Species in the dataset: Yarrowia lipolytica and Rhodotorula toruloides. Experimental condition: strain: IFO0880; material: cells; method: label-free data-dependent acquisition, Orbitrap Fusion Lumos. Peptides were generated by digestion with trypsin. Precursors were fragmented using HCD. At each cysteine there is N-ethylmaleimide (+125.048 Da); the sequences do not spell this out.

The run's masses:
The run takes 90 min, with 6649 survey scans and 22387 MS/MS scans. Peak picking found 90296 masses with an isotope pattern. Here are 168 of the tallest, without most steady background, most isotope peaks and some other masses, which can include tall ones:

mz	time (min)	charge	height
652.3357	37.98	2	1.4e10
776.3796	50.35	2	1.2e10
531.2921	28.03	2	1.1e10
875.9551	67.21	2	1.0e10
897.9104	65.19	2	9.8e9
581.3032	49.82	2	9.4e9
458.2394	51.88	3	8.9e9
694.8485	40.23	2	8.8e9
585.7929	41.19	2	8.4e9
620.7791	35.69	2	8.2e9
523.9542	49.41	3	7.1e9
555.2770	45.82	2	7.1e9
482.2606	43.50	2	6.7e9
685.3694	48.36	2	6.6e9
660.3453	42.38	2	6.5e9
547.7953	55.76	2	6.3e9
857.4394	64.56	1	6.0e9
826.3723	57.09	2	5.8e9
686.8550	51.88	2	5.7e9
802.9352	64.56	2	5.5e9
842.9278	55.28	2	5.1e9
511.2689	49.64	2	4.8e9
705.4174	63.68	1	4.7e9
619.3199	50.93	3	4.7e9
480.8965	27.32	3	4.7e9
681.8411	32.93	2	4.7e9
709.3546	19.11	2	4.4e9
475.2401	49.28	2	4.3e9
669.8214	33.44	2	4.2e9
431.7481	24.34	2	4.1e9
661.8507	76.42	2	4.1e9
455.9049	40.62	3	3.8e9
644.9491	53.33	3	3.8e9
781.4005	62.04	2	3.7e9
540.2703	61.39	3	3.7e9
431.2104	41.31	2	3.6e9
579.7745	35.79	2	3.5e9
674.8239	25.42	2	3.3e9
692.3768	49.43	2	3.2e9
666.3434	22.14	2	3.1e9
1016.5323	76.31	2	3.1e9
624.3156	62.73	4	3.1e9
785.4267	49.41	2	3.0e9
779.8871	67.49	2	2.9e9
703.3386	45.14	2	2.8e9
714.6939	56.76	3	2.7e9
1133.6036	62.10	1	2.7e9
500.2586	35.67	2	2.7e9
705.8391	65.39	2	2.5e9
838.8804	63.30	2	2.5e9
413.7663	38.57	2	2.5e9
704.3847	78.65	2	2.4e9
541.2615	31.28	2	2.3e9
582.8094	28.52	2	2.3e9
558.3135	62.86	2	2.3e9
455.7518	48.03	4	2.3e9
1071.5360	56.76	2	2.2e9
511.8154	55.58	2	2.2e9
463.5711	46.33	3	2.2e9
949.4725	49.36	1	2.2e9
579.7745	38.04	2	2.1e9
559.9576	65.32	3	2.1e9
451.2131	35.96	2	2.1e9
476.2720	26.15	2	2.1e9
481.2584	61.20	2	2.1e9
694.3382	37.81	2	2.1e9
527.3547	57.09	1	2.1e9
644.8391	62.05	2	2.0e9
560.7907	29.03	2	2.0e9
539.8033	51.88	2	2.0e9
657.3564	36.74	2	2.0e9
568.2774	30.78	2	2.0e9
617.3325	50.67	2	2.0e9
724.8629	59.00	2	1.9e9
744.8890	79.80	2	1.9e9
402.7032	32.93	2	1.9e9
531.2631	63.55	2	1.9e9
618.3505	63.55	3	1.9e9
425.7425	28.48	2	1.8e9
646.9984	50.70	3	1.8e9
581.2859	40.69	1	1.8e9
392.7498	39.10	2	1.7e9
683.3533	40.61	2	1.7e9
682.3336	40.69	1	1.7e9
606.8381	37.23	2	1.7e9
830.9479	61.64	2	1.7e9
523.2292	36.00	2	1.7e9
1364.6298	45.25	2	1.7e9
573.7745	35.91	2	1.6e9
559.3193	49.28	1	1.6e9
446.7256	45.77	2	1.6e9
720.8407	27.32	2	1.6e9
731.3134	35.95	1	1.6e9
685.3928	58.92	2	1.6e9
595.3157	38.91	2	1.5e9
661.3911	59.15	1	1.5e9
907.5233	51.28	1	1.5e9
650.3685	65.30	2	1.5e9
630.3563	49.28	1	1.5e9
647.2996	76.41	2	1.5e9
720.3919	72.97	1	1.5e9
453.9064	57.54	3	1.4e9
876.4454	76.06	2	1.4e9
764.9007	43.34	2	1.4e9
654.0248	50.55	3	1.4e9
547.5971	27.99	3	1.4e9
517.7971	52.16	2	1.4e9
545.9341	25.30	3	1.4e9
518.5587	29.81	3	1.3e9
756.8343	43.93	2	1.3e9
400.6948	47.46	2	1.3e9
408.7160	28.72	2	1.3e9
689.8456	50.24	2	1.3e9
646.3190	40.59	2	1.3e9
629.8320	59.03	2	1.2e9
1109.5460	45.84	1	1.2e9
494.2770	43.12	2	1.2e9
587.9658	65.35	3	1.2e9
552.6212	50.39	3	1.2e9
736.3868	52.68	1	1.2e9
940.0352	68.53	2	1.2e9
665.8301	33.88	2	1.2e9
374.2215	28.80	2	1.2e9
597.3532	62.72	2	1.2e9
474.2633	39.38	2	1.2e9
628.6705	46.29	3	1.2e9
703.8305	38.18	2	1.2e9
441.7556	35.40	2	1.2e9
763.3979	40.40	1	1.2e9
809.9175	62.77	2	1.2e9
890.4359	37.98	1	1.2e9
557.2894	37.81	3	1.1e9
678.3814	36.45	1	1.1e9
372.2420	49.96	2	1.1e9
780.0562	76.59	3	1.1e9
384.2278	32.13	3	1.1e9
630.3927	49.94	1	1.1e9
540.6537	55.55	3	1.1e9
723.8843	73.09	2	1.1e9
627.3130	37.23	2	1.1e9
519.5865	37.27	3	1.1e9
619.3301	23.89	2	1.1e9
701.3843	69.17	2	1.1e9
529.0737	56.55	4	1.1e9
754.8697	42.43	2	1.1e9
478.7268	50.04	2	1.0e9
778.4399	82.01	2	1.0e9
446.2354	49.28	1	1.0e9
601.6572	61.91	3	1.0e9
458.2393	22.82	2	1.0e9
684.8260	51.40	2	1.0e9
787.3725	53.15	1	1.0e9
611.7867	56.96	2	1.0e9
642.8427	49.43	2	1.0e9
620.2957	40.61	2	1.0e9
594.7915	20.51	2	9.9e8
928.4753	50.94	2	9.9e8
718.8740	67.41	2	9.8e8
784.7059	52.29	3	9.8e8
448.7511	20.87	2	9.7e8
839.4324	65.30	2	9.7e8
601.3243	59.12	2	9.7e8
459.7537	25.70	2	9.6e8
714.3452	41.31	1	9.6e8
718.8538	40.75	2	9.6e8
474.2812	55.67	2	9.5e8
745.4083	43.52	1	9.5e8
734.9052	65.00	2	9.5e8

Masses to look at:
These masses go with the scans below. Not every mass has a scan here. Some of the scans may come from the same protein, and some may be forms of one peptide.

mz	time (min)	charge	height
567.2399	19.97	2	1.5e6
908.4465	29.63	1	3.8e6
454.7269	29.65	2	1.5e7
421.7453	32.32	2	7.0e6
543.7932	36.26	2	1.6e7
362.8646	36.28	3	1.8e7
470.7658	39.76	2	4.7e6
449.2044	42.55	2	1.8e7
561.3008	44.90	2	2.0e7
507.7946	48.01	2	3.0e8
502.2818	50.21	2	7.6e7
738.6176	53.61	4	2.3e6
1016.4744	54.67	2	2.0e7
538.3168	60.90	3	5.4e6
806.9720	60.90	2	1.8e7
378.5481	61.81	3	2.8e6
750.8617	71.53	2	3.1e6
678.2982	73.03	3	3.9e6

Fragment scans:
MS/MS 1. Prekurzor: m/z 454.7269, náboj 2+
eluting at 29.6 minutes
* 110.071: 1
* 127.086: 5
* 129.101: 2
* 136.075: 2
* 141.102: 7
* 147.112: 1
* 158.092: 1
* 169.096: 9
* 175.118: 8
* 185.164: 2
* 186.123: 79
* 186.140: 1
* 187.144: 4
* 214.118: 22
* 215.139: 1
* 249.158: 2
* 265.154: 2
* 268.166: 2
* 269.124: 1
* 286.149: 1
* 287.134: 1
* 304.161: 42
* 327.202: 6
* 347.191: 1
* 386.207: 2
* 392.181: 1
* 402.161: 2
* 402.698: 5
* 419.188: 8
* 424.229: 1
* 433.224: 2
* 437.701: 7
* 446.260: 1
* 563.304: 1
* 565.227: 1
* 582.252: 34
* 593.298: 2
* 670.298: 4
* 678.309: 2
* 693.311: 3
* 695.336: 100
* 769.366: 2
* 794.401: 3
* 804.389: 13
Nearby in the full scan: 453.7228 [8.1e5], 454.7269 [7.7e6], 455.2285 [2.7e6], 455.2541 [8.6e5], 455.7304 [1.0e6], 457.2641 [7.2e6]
Matches:
* NVLYDER: secure, 99%
Protein: FGENESH: predicted gene_15.96 protein (FGENESH: predicted gene_15.96, A0A0K3CMR6)
Annotated peaks:
136.075	immonium Y
158.092	y1-NH3
175.118	y1
186.123	a2
214.118	b2
286.149	y2-H2O
287.134	y2-NH3
304.161	y2
327.202	b3
392.181	internal LYD
402.161	y3-NH3
419.188	y3
565.227	y4-NH3
582.252	y4
678.309	y5-NH3
695.336	y5
794.401	y6

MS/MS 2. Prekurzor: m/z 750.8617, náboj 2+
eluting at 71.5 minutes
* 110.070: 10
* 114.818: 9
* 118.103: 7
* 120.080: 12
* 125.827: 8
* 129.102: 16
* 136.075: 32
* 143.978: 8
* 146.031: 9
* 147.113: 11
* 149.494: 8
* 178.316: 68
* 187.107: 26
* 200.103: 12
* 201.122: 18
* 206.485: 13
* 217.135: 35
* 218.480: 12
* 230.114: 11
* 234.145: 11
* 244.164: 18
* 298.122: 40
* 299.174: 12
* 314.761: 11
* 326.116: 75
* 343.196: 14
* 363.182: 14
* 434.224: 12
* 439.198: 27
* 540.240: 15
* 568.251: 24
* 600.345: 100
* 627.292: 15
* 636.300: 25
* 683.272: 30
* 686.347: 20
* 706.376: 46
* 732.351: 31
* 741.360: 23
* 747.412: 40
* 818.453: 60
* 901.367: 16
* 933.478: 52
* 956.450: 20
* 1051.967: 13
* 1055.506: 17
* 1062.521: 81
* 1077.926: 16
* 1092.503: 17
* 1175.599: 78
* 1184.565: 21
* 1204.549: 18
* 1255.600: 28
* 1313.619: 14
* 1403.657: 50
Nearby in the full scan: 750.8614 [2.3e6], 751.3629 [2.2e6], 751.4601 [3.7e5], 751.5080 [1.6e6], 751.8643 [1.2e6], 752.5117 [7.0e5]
Matches:
* PCLEDAFPIQSR: secure, 99%
Protein: DNA-directed RNA polymerase subunit beta (FGENESH: predicted gene_5.606, A0A0K3CF98)
Annotated peaks:
120.080	immonium F
298.122	a2
326.116	b2
439.198	b3
568.251	b4
600.345	y5
683.272	b5
747.412	y6
818.453	y7
901.367	b7
933.478	y8
1062.521	y9
1175.599	y10
1403.657	y11

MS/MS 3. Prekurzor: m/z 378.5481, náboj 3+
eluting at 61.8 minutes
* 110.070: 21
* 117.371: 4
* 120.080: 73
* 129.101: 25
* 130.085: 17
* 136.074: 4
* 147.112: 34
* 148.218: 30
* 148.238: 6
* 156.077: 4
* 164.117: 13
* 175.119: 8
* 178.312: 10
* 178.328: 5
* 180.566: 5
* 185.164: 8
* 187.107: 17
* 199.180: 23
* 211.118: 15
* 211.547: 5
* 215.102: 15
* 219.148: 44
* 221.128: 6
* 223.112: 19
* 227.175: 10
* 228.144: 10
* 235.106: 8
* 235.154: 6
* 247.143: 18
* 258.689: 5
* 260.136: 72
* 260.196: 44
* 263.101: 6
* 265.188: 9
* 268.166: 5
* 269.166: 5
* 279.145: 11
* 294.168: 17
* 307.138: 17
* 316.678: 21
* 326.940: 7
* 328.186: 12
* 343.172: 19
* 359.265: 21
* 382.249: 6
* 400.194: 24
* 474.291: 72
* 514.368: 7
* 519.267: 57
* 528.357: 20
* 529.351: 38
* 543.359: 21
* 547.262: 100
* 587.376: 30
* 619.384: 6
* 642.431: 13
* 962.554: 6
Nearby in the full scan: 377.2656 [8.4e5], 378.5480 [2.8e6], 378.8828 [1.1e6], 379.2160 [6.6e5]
Matches:
* ARDGFLDVLK: secure, 99%
Protein: Co-chaperone (AAT19DRAFT_13971, A0A2T0AAC5)
Annotated peaks:
120.080	immonium F
129.101	y1-H2O
130.085	y1-NH3
147.112	y1
187.107	internal DV-CO
211.118	b2-NH3
215.102	internal DV
228.144	b2
260.196	y2
328.186	internal LDV
343.172	b3
359.265	y3
400.194	b4
474.291	y4
519.267	a5
547.262	b5
587.376	y5

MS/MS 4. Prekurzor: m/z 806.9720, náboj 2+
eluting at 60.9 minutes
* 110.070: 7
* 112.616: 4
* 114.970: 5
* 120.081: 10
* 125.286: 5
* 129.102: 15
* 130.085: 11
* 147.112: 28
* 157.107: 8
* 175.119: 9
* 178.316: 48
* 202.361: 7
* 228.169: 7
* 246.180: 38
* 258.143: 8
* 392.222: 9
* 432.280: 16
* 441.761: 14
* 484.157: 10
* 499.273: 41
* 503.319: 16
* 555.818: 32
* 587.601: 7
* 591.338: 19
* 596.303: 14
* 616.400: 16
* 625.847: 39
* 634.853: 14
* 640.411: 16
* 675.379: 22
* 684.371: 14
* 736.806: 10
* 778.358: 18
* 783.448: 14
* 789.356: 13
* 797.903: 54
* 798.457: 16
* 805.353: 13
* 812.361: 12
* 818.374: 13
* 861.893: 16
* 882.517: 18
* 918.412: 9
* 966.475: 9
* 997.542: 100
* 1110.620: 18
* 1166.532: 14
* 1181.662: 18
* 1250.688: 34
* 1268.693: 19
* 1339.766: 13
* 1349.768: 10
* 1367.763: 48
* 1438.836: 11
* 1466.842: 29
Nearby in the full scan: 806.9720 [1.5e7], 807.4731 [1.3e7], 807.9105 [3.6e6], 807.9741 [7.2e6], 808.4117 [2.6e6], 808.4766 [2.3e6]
Matches:
* RQAVTQVVDIASVVK: secure, 99%
Protein: Regulation oftranslational elongation-related protein (Rt10032_c17g5927, A0A511KNF5)
Annotated peaks:
129.102	y1-H2O
130.085	y1-NH3
147.112	y1
228.169	y2-H2O
246.180	y2
258.143	internal ASV
392.222	b7++
432.280	y4
441.761	b8++
499.273	b9++
503.319	y5
555.818	b10++
591.338	b11++
616.400	y6
625.847	b12-H2O++
634.853	b12++
675.379	b13-H2O++
684.371	b6
783.448	b7
798.457	precursor-NH3++
882.517	b8
997.542	b9
1110.620	b10
1181.662	b11
1250.688	b12-H2O
1268.693	b12
1339.766	a13
1349.768	b13-H2O
1367.763	b13
1438.836	y14-H2O
1466.842	b14

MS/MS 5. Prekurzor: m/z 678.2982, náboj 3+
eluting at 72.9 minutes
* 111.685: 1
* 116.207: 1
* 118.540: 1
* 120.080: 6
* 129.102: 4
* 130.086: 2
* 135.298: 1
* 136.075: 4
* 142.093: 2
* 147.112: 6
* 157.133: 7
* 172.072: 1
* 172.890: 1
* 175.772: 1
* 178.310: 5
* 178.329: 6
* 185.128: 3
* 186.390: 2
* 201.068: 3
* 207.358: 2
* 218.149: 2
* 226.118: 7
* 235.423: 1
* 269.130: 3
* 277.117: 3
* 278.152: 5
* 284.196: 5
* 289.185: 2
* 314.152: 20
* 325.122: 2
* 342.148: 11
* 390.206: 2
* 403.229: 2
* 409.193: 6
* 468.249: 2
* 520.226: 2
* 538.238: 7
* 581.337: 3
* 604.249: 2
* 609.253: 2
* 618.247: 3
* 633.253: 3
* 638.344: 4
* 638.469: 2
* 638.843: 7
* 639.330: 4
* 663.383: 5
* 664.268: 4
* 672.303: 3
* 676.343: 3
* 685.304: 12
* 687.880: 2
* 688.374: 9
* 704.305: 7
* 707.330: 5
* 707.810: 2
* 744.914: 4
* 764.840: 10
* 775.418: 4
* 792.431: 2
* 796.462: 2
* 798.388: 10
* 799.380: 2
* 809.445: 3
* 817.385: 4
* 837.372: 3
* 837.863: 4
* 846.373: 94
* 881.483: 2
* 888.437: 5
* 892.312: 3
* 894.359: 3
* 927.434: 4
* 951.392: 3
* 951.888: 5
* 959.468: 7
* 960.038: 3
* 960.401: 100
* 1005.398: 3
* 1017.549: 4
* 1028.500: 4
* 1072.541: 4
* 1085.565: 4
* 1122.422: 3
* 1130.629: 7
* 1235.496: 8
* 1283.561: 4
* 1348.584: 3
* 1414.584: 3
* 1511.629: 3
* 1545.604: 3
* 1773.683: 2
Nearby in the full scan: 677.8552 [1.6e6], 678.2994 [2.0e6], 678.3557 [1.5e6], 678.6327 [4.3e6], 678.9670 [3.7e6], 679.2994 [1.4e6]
Matches:
* ICYDRNDTELFEMMK: secure, 99%
Protein: DNA-directed RNA polymerase subunit beta (FGENESH: predicted gene_5.606, A0A0K3CF98)
Annotated peaks:
120.080	immonium F
129.102	y1-H2O
130.086	y1-NH3
136.075	immonium Y
147.112	y1
277.117	internal FE
278.152	y2
314.152	a2
342.148	b2
409.193	y3
520.226	y4-H2O
538.238	y4
609.253	b9-H2O++
618.247	b9++
685.304	y5
707.330	y11++
764.840	y12++
798.388	y6
837.372	y13-H2O++
837.863	y13-NH3++
846.373	y13++
927.434	y7
951.392	y14-H2O++
951.888	y14-NH3++
960.401	y14++
1005.398	b7
1235.496	b9
1348.584	b10

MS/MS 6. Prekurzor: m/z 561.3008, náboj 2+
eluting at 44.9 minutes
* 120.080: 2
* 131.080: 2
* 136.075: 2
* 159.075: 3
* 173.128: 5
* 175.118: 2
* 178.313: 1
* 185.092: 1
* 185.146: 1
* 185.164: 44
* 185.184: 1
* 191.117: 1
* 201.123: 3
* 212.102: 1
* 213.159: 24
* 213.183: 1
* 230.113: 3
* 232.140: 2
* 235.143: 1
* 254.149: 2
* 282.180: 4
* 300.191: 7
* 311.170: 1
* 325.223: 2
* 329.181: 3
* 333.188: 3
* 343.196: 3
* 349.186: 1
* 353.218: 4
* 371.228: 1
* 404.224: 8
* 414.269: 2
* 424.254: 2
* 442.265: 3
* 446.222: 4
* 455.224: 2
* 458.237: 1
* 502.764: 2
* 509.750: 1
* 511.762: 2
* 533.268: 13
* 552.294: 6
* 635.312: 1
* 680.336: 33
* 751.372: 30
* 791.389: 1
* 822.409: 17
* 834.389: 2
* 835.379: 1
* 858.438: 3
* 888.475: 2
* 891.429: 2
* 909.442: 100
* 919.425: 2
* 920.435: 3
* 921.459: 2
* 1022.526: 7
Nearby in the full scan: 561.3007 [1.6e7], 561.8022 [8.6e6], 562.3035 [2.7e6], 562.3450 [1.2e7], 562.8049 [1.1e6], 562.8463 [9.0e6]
Matches:
* VLSAAFEATGR: secure, 99%
Protein: Co-chaperone (AAT19DRAFT_13971, A0A2T0AAC5)
Annotated peaks:
120.080	immonium F
131.080	internal SA-CO
159.075	internal SA
173.128	internal LS-CO
175.118	y1
185.164	a2
201.123	internal LS
212.102	internal SAA-H2O
213.159	b2
230.113	internal SAA
232.140	y2
282.180	b3-H2O
300.191	b3
333.188	y3
343.196	internal LSAA
353.218	b4-H2O
371.228	b4
404.224	y4
414.269	a5
424.254	b5-H2O
442.265	b5
446.222	y9-H2O++
455.224	y9++
502.764	y10-H2O++
511.762	y10++
533.268	y5
552.294	precursor-H2O++
680.336	y6
751.372	y7
822.409	y8
891.429	y9-H2O
909.442	y9
1022.526	y10

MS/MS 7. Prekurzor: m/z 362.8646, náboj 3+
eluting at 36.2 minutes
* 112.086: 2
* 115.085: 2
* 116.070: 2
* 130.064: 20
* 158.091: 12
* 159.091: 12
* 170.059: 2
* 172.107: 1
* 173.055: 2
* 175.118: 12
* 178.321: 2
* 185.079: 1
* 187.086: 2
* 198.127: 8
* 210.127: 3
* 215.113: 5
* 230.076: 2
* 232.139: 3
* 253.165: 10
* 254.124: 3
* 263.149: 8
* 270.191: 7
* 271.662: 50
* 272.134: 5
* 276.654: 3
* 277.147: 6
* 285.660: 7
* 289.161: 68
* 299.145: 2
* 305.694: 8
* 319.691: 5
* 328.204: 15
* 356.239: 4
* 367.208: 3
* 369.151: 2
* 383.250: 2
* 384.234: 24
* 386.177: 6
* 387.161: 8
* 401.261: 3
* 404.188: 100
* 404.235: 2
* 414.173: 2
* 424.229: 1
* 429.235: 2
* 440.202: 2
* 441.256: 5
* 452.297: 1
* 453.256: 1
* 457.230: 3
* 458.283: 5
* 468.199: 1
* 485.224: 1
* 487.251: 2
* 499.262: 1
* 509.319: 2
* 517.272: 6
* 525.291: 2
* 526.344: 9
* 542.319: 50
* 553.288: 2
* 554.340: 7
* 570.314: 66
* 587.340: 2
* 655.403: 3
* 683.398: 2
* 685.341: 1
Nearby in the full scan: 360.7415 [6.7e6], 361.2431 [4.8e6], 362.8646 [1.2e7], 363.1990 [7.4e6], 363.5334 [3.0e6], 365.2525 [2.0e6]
Matches:
* LRNWIDGGR: secure, 99%
Protein: Co-chaperone (AAT19DRAFT_13971, A0A2T0AAC5)
Annotated peaks:
112.086	immonium R-NH3
158.091	y1-NH3
159.091	immonium W
173.055	internal DG
175.118	y1
215.113	y2-NH3
230.076	internal DGG
232.139	y2
253.165	b2-NH3
270.191	b2
272.134	y3-NH3
276.654	b4-H2O++
277.147	b4-NH3++
285.660	b4++
289.161	y3
356.239	a3
367.208	b3-NH3
384.234	b3
386.177	y4-H2O
387.161	y4-NH3
404.188	y4
457.230	internal RNW
487.251	y8++
499.262	y5-H2O
517.272	y5
542.319	a4
553.288	b4-NH3
570.314	b4
655.403	a5
683.398	b5
685.341	y6-H2O

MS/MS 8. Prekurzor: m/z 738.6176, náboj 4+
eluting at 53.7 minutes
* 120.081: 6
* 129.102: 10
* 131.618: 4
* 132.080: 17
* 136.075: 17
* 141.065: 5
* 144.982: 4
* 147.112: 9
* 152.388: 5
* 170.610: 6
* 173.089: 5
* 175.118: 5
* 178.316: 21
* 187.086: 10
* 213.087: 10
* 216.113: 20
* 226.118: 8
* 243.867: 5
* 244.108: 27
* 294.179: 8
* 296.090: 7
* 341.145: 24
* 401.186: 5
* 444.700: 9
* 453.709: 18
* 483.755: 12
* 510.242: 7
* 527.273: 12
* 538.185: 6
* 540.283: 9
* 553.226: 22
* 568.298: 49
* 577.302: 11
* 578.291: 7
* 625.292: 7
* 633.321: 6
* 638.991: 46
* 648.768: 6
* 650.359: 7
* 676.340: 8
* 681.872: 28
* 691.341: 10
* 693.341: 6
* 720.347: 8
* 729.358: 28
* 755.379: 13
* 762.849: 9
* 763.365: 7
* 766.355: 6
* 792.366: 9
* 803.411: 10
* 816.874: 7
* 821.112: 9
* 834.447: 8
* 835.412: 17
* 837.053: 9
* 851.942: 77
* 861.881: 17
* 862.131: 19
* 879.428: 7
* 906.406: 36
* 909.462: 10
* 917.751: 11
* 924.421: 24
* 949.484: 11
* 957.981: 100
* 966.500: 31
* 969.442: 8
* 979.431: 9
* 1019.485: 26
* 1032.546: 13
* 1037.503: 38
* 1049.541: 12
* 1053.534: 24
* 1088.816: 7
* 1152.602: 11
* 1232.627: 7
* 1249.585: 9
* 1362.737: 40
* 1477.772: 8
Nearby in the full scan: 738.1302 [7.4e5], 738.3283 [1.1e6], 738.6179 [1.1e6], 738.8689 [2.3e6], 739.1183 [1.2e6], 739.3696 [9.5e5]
Matches:
* APNHASTSASLPDPQDPIVSPTVEHEVR: probable, 90%
Protein: Uncharacterized protein (AAT19DRAFT_13918, A0A2T0AAA3)
Annotated peaks:
175.118	y1
213.087	internal PD
226.118	internal PQ
341.145	internal DPQ
453.709	b10-H2O++
483.755	y8++
510.242	b11-H2O++
527.273	y9++
540.283	y4
553.226	internal PDPQD
568.298	y15+++
625.292	b13++
638.991	y17+++
681.872	y12++
766.355	b8
803.411	y14++
851.942	y15++
906.406	b10-H2O
909.462	y16++
924.421	b10
949.484	y8-NH3
957.981	y17++
966.500	y8
1019.485	b11-H2O
1037.503	b11
1049.541	y19-NH3++
1053.534	y9
1152.602	y10
1249.585	b13
1362.737	y12
1477.772	y13

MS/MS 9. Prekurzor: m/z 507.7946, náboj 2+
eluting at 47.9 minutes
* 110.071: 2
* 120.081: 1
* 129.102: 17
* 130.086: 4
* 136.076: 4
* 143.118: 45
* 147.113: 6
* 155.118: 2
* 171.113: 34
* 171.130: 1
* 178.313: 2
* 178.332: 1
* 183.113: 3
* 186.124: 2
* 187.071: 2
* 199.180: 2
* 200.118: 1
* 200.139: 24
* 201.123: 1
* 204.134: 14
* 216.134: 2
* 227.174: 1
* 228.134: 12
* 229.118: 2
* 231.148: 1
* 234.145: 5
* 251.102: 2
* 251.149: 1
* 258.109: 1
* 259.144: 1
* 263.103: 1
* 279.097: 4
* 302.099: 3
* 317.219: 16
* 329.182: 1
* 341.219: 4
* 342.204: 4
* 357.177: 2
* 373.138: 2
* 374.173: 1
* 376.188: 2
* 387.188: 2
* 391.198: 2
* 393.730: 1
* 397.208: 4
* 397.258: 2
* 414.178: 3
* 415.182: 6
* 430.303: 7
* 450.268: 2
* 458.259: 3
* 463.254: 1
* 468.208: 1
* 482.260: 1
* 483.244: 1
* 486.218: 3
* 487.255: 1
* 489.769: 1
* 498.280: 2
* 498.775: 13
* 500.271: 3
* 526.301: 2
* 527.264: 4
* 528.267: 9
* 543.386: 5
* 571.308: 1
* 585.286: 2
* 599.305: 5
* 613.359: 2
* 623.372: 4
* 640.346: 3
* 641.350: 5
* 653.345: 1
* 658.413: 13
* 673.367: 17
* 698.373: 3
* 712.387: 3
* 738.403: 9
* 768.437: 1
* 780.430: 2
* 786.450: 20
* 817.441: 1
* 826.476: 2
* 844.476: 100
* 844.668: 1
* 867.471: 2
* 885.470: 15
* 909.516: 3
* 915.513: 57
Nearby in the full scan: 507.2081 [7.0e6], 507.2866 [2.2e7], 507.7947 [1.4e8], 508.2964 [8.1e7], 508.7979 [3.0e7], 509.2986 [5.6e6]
Matches:
* VAGEDIIIGK: secure, 99%
Protein: DNA-directed RNA polymerase subunit beta (FGENESH: predicted gene_5.606, A0A0K3CF98)
Annotated peaks:
129.102	y1-H2O
130.086	y1-NH3
143.118	a2
147.113	y1
171.113	b2
186.124	y2-H2O
187.071	internal GE
199.180	internal II-CO
200.139	a3
201.123	internal DI-CO
204.134	y2
227.174	internal II
228.134	b3
229.118	internal DI
258.109	internal AGE
302.099	internal GED
317.219	y3
329.182	a4
342.204	internal DII
357.177	b4
373.138	internal AGED
415.182	internal GEDI
430.303	y4
458.259	y9++
543.386	y5
585.286	b6
658.413	y6
698.373	b7
844.476	y8
915.513	y9
Apparently also in the isolation window: KFDLLYSK (2+, m/z 507.29): y2 234.145, b3 391.198, y3 397.208, y5 623.372, y6 738.403, b6 780.430, y7 885.470

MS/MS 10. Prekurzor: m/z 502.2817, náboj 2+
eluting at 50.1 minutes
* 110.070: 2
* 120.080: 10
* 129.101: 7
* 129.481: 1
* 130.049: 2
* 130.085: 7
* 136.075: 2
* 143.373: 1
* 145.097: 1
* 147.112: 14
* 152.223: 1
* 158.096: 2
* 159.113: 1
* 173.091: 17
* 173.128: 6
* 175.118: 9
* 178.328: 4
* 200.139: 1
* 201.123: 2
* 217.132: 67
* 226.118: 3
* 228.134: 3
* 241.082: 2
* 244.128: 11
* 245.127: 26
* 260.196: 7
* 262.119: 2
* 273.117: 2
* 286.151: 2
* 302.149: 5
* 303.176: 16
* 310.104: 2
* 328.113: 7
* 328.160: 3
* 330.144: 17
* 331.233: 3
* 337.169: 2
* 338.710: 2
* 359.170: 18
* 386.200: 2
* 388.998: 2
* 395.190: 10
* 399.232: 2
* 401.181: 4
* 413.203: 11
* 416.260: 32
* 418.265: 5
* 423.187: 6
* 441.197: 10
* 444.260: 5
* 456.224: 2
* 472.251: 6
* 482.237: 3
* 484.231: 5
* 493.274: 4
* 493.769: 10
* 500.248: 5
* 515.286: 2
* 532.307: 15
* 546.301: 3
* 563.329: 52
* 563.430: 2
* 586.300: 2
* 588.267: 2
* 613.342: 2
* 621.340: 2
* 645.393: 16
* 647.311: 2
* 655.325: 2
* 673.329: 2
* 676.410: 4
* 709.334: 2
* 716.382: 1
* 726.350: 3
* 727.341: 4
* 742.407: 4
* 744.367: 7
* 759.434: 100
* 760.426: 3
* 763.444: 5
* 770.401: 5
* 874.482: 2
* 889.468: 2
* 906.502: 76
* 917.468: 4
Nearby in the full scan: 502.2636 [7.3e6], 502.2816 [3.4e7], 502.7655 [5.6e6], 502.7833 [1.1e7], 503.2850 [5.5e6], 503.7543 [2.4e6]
Matches:
* PFNINSAIK: secure, 99%
Protein: DNA-directed RNA polymerase subunit beta (FGENESH: predicted gene_5.606, A0A0K3CF98)
Annotated peaks:
120.080	immonium F
129.101	y1-H2O
130.085	y1-NH3
147.112	y1
200.139	internal NI-CO
201.123	y4-NH3++
217.132	a2
228.134	internal NI
245.127	b2
260.196	y2
262.119	internal FN
273.117	internal NSA
331.233	y3
359.170	b3
386.200	internal INSA
418.265	y4
444.260	a4
472.251	b4
493.274	precursor-H2O++
493.769	precursor-NH3++
515.286	y5-NH3
532.307	y5
586.300	b5
645.393	y6
655.325	b6-H2O
673.329	b6
726.350	b7-H2O
727.341	b7-NH3
742.407	y7-NH3
744.367	b7
759.434	y7
889.468	y8-NH3
906.502	y8

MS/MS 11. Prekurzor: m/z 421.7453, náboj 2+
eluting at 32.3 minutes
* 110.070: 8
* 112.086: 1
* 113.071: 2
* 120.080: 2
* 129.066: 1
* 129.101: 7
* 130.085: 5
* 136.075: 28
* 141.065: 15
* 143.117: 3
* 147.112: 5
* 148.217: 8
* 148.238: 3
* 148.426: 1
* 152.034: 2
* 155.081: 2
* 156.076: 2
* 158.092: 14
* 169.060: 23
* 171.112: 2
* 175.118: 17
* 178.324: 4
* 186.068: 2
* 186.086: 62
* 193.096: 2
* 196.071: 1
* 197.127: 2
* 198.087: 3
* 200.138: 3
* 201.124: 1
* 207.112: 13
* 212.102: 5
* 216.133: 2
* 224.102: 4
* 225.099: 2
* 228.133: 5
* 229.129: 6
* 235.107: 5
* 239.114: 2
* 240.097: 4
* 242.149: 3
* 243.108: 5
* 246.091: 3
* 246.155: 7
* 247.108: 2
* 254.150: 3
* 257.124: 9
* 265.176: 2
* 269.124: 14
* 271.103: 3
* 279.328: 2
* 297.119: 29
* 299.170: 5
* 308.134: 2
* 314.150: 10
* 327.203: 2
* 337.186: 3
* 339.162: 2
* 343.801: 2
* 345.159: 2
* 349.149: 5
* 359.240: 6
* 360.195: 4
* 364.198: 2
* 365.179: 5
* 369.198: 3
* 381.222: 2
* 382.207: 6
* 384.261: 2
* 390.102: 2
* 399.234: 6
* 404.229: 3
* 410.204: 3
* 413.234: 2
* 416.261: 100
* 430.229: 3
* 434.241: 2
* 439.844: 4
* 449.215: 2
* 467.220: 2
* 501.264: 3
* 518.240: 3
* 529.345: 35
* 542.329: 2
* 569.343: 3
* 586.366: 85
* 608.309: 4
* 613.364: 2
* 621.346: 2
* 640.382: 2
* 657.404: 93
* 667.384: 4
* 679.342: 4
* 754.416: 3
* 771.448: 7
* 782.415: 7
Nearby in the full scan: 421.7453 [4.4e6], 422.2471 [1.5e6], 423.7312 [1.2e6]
Matches:
* ANAGLGLAR: secure, 99%
Protein: BY PROTMAP: gi|342321288|gb|EGU13222.1| zinc metalloprotease [Rhodotorula glutinis ATCC 204091] (FGENESH: predicted gene_9.365, A0A0K3CJR0)
Annotated peaks:
112.086	immonium R-NH3
129.066	internal AG
143.117	internal GL-CO
158.092	a2
169.060	b2-NH3
171.112	internal GL
175.118	y1
186.086	b2
228.133	internal GLG
229.129	a3
239.114	b3-H2O
240.097	b3-NH3
242.149	internal AGL
243.108	internal NAG
246.155	y2
257.124	b3
265.176	y5++
297.119	b4-NH3
299.170	internal AGLG
314.150	b4
359.240	y3
399.234	y4-NH3
410.204	b5-NH3
413.234	precursor-NH3++
416.261	y4
467.220	b6-NH3
529.345	y5
569.343	y6-NH3
586.366	y6
640.382	y7-NH3
657.404	y7
754.416	y8-NH3
771.448	y8

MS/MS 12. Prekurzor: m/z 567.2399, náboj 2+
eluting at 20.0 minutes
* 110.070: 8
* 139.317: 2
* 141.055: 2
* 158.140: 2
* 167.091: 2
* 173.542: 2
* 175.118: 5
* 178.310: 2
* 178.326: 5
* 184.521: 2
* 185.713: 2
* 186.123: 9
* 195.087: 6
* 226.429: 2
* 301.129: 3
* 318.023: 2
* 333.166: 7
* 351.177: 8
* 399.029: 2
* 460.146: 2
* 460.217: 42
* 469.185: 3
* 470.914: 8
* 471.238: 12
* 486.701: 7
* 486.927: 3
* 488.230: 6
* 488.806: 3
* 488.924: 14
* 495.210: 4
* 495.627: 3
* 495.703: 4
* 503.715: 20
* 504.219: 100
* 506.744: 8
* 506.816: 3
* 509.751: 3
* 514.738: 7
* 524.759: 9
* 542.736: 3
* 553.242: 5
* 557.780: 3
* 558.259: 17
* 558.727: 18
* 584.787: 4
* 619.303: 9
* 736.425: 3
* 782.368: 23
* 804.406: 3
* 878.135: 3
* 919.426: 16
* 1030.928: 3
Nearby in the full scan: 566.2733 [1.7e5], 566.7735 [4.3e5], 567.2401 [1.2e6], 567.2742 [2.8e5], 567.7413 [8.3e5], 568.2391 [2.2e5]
Matches: unassigned

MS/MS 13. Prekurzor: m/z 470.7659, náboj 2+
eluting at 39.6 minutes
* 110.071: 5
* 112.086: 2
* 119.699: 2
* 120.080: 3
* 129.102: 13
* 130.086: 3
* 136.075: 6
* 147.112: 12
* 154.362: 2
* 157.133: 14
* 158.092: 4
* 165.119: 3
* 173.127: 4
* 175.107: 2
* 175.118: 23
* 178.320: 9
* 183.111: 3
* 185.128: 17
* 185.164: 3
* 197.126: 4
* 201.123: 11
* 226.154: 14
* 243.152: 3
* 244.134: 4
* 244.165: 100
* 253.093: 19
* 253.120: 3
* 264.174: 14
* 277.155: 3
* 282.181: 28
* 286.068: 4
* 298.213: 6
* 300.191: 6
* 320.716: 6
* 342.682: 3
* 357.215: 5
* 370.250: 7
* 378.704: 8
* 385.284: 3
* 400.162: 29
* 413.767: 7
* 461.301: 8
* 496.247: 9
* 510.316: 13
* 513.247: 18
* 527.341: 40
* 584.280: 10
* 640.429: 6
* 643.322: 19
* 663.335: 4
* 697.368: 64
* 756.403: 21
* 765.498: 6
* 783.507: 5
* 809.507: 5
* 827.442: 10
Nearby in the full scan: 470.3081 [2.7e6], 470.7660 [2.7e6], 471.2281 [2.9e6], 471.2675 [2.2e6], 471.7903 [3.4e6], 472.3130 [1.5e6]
Matches:
* LAIFHDPK: secure, 99%
Protein: FGENESH: predicted gene_15.96 protein (FGENESH: predicted gene_15.96, A0A0K3CMR6)
Annotated peaks:
110.071	immonium H
120.080	immonium F
129.102	y1-H2O
130.086	y1-NH3
147.112	y1
157.133	a2
185.128	b2
226.154	y2-H2O
244.165	y2
253.093	internal HD
298.213	b3
378.704	y6++
400.162	internal FHD
496.247	y4
513.247	internal IFHD
643.322	y5
697.368	b6
756.403	y6
827.442	y7

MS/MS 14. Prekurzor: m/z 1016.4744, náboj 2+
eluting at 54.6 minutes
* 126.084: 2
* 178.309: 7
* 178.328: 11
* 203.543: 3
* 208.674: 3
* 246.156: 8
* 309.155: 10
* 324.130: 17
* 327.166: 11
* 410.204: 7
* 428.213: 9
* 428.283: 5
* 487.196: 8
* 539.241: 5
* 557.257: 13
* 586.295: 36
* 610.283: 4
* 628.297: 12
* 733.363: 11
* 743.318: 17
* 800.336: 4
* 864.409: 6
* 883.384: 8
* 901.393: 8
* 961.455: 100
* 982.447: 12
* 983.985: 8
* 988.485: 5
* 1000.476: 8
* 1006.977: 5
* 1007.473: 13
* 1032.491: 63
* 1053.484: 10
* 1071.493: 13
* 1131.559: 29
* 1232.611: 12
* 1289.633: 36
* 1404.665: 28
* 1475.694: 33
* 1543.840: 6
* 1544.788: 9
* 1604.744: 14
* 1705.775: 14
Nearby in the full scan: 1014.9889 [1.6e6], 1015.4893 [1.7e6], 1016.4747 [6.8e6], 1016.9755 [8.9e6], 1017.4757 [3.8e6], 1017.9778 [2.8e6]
Matches:
* PTQTEADGTVAPMFPNEAR: secure, 99%
Protein: DNA-directed RNA polymerase subunit beta (FGENESH: predicted gene_5.606, A0A0K3CF98)
Annotated peaks:
246.156	y2
309.155	b3-H2O
327.166	b3
410.204	b4-H2O
428.213	b4
539.241	b5-H2O
557.257	b5
586.295	y5
610.283	b6-H2O
628.297	b6
733.363	y6
743.318	b7
800.336	b8
864.409	y7
883.384	b9-H2O
901.393	b9
961.455	y8
982.447	b10-H2O
1007.473	precursor-H2O++
1032.491	y9
1053.484	b11-H2O
1071.493	b11
1131.559	y10
1232.611	y11
1289.633	y12
1404.665	y13
1475.694	y14
1604.744	y15
1705.775	y16

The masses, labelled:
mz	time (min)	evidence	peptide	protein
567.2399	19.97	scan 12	unknown	-
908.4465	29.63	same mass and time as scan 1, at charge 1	NVLYDER	FGENESH: predicted gene_15.96 protein (A0A0K3CMR6)
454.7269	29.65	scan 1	NVLYDER	FGENESH: predicted gene_15.96 protein (A0A0K3CMR6)
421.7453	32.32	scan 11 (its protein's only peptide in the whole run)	ANAGLGLAR	BY PROTMAP: gi|342321288|gb|EGU13222.1| zinc metalloprotease [Rhodotorula glutinis ATCC 204091] (A0A0K3CJR0) (rests on one peptide)
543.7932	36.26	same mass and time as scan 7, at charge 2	LRNWIDGGR	Co-chaperone (A0A2T0AAC5)
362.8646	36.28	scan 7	LRNWIDGGR	Co-chaperone (A0A2T0AAC5)
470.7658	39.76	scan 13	LAIFHDPK	FGENESH: predicted gene_15.96 protein (A0A0K3CMR6)
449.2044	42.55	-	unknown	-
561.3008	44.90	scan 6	VLSAAFEATGR	Co-chaperone (A0A2T0AAC5)
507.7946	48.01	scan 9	VAGEDIIIGK	DNA-directed RNA polymerase subunit beta (A0A0K3CF98)
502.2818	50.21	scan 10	PFNINSAIK	DNA-directed RNA polymerase subunit beta (A0A0K3CF98)
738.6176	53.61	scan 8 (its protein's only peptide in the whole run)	APNHASTSASLPDPQDPIVSPTVEHEVR	Uncharacterized protein (A0A2T0AAA3) (rests on one peptide)
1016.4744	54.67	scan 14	PTQTEADGTVAPMFPNEAR	DNA-directed RNA polymerase subunit beta (A0A0K3CF98)
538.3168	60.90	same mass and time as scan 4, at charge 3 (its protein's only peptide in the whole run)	RQAVTQVVDIASVVK	Regulation oftranslational elongation-related protein (A0A511KNF5) (rests on one peptide)
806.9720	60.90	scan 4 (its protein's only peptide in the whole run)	RQAVTQVVDIASVVK	Regulation oftranslational elongation-related protein (A0A511KNF5) (rests on one peptide)
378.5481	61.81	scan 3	ARDGFLDVLK	Co-chaperone (A0A2T0AAC5)
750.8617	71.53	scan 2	PCLEDAFPIQSR	DNA-directed RNA polymerase subunit beta (A0A0K3CF98)
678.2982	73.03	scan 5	ICYDRNDTELFEMMK	DNA-directed RNA polymerase subunit beta (A0A0K3CF98)

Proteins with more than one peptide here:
- Scans 1 and 13: 2 peptides of FGENESH: predicted gene_15.96 protein (FGENESH: predicted gene_15.96, A0A0K3CMR6). These scans cover residues 402-409 and 904-910 of its 949 residues.
- Scans 2, 5, 9, 10 and 14: 5 peptides of DNA-directed RNA polymerase subunit beta (FGENESH: predicted gene_5.606, A0A0K3CF98). These scans cover residues 121-139, 326-352, 466-474 and 927-936 of its 1254 residues.
- Scans 3, 6 and 7: 3 peptides of Co-chaperone (AAT19DRAFT_13971, A0A2T0AAC5). These scans cover residues 81-90, 281-289 and 402-412 of its 574 residues.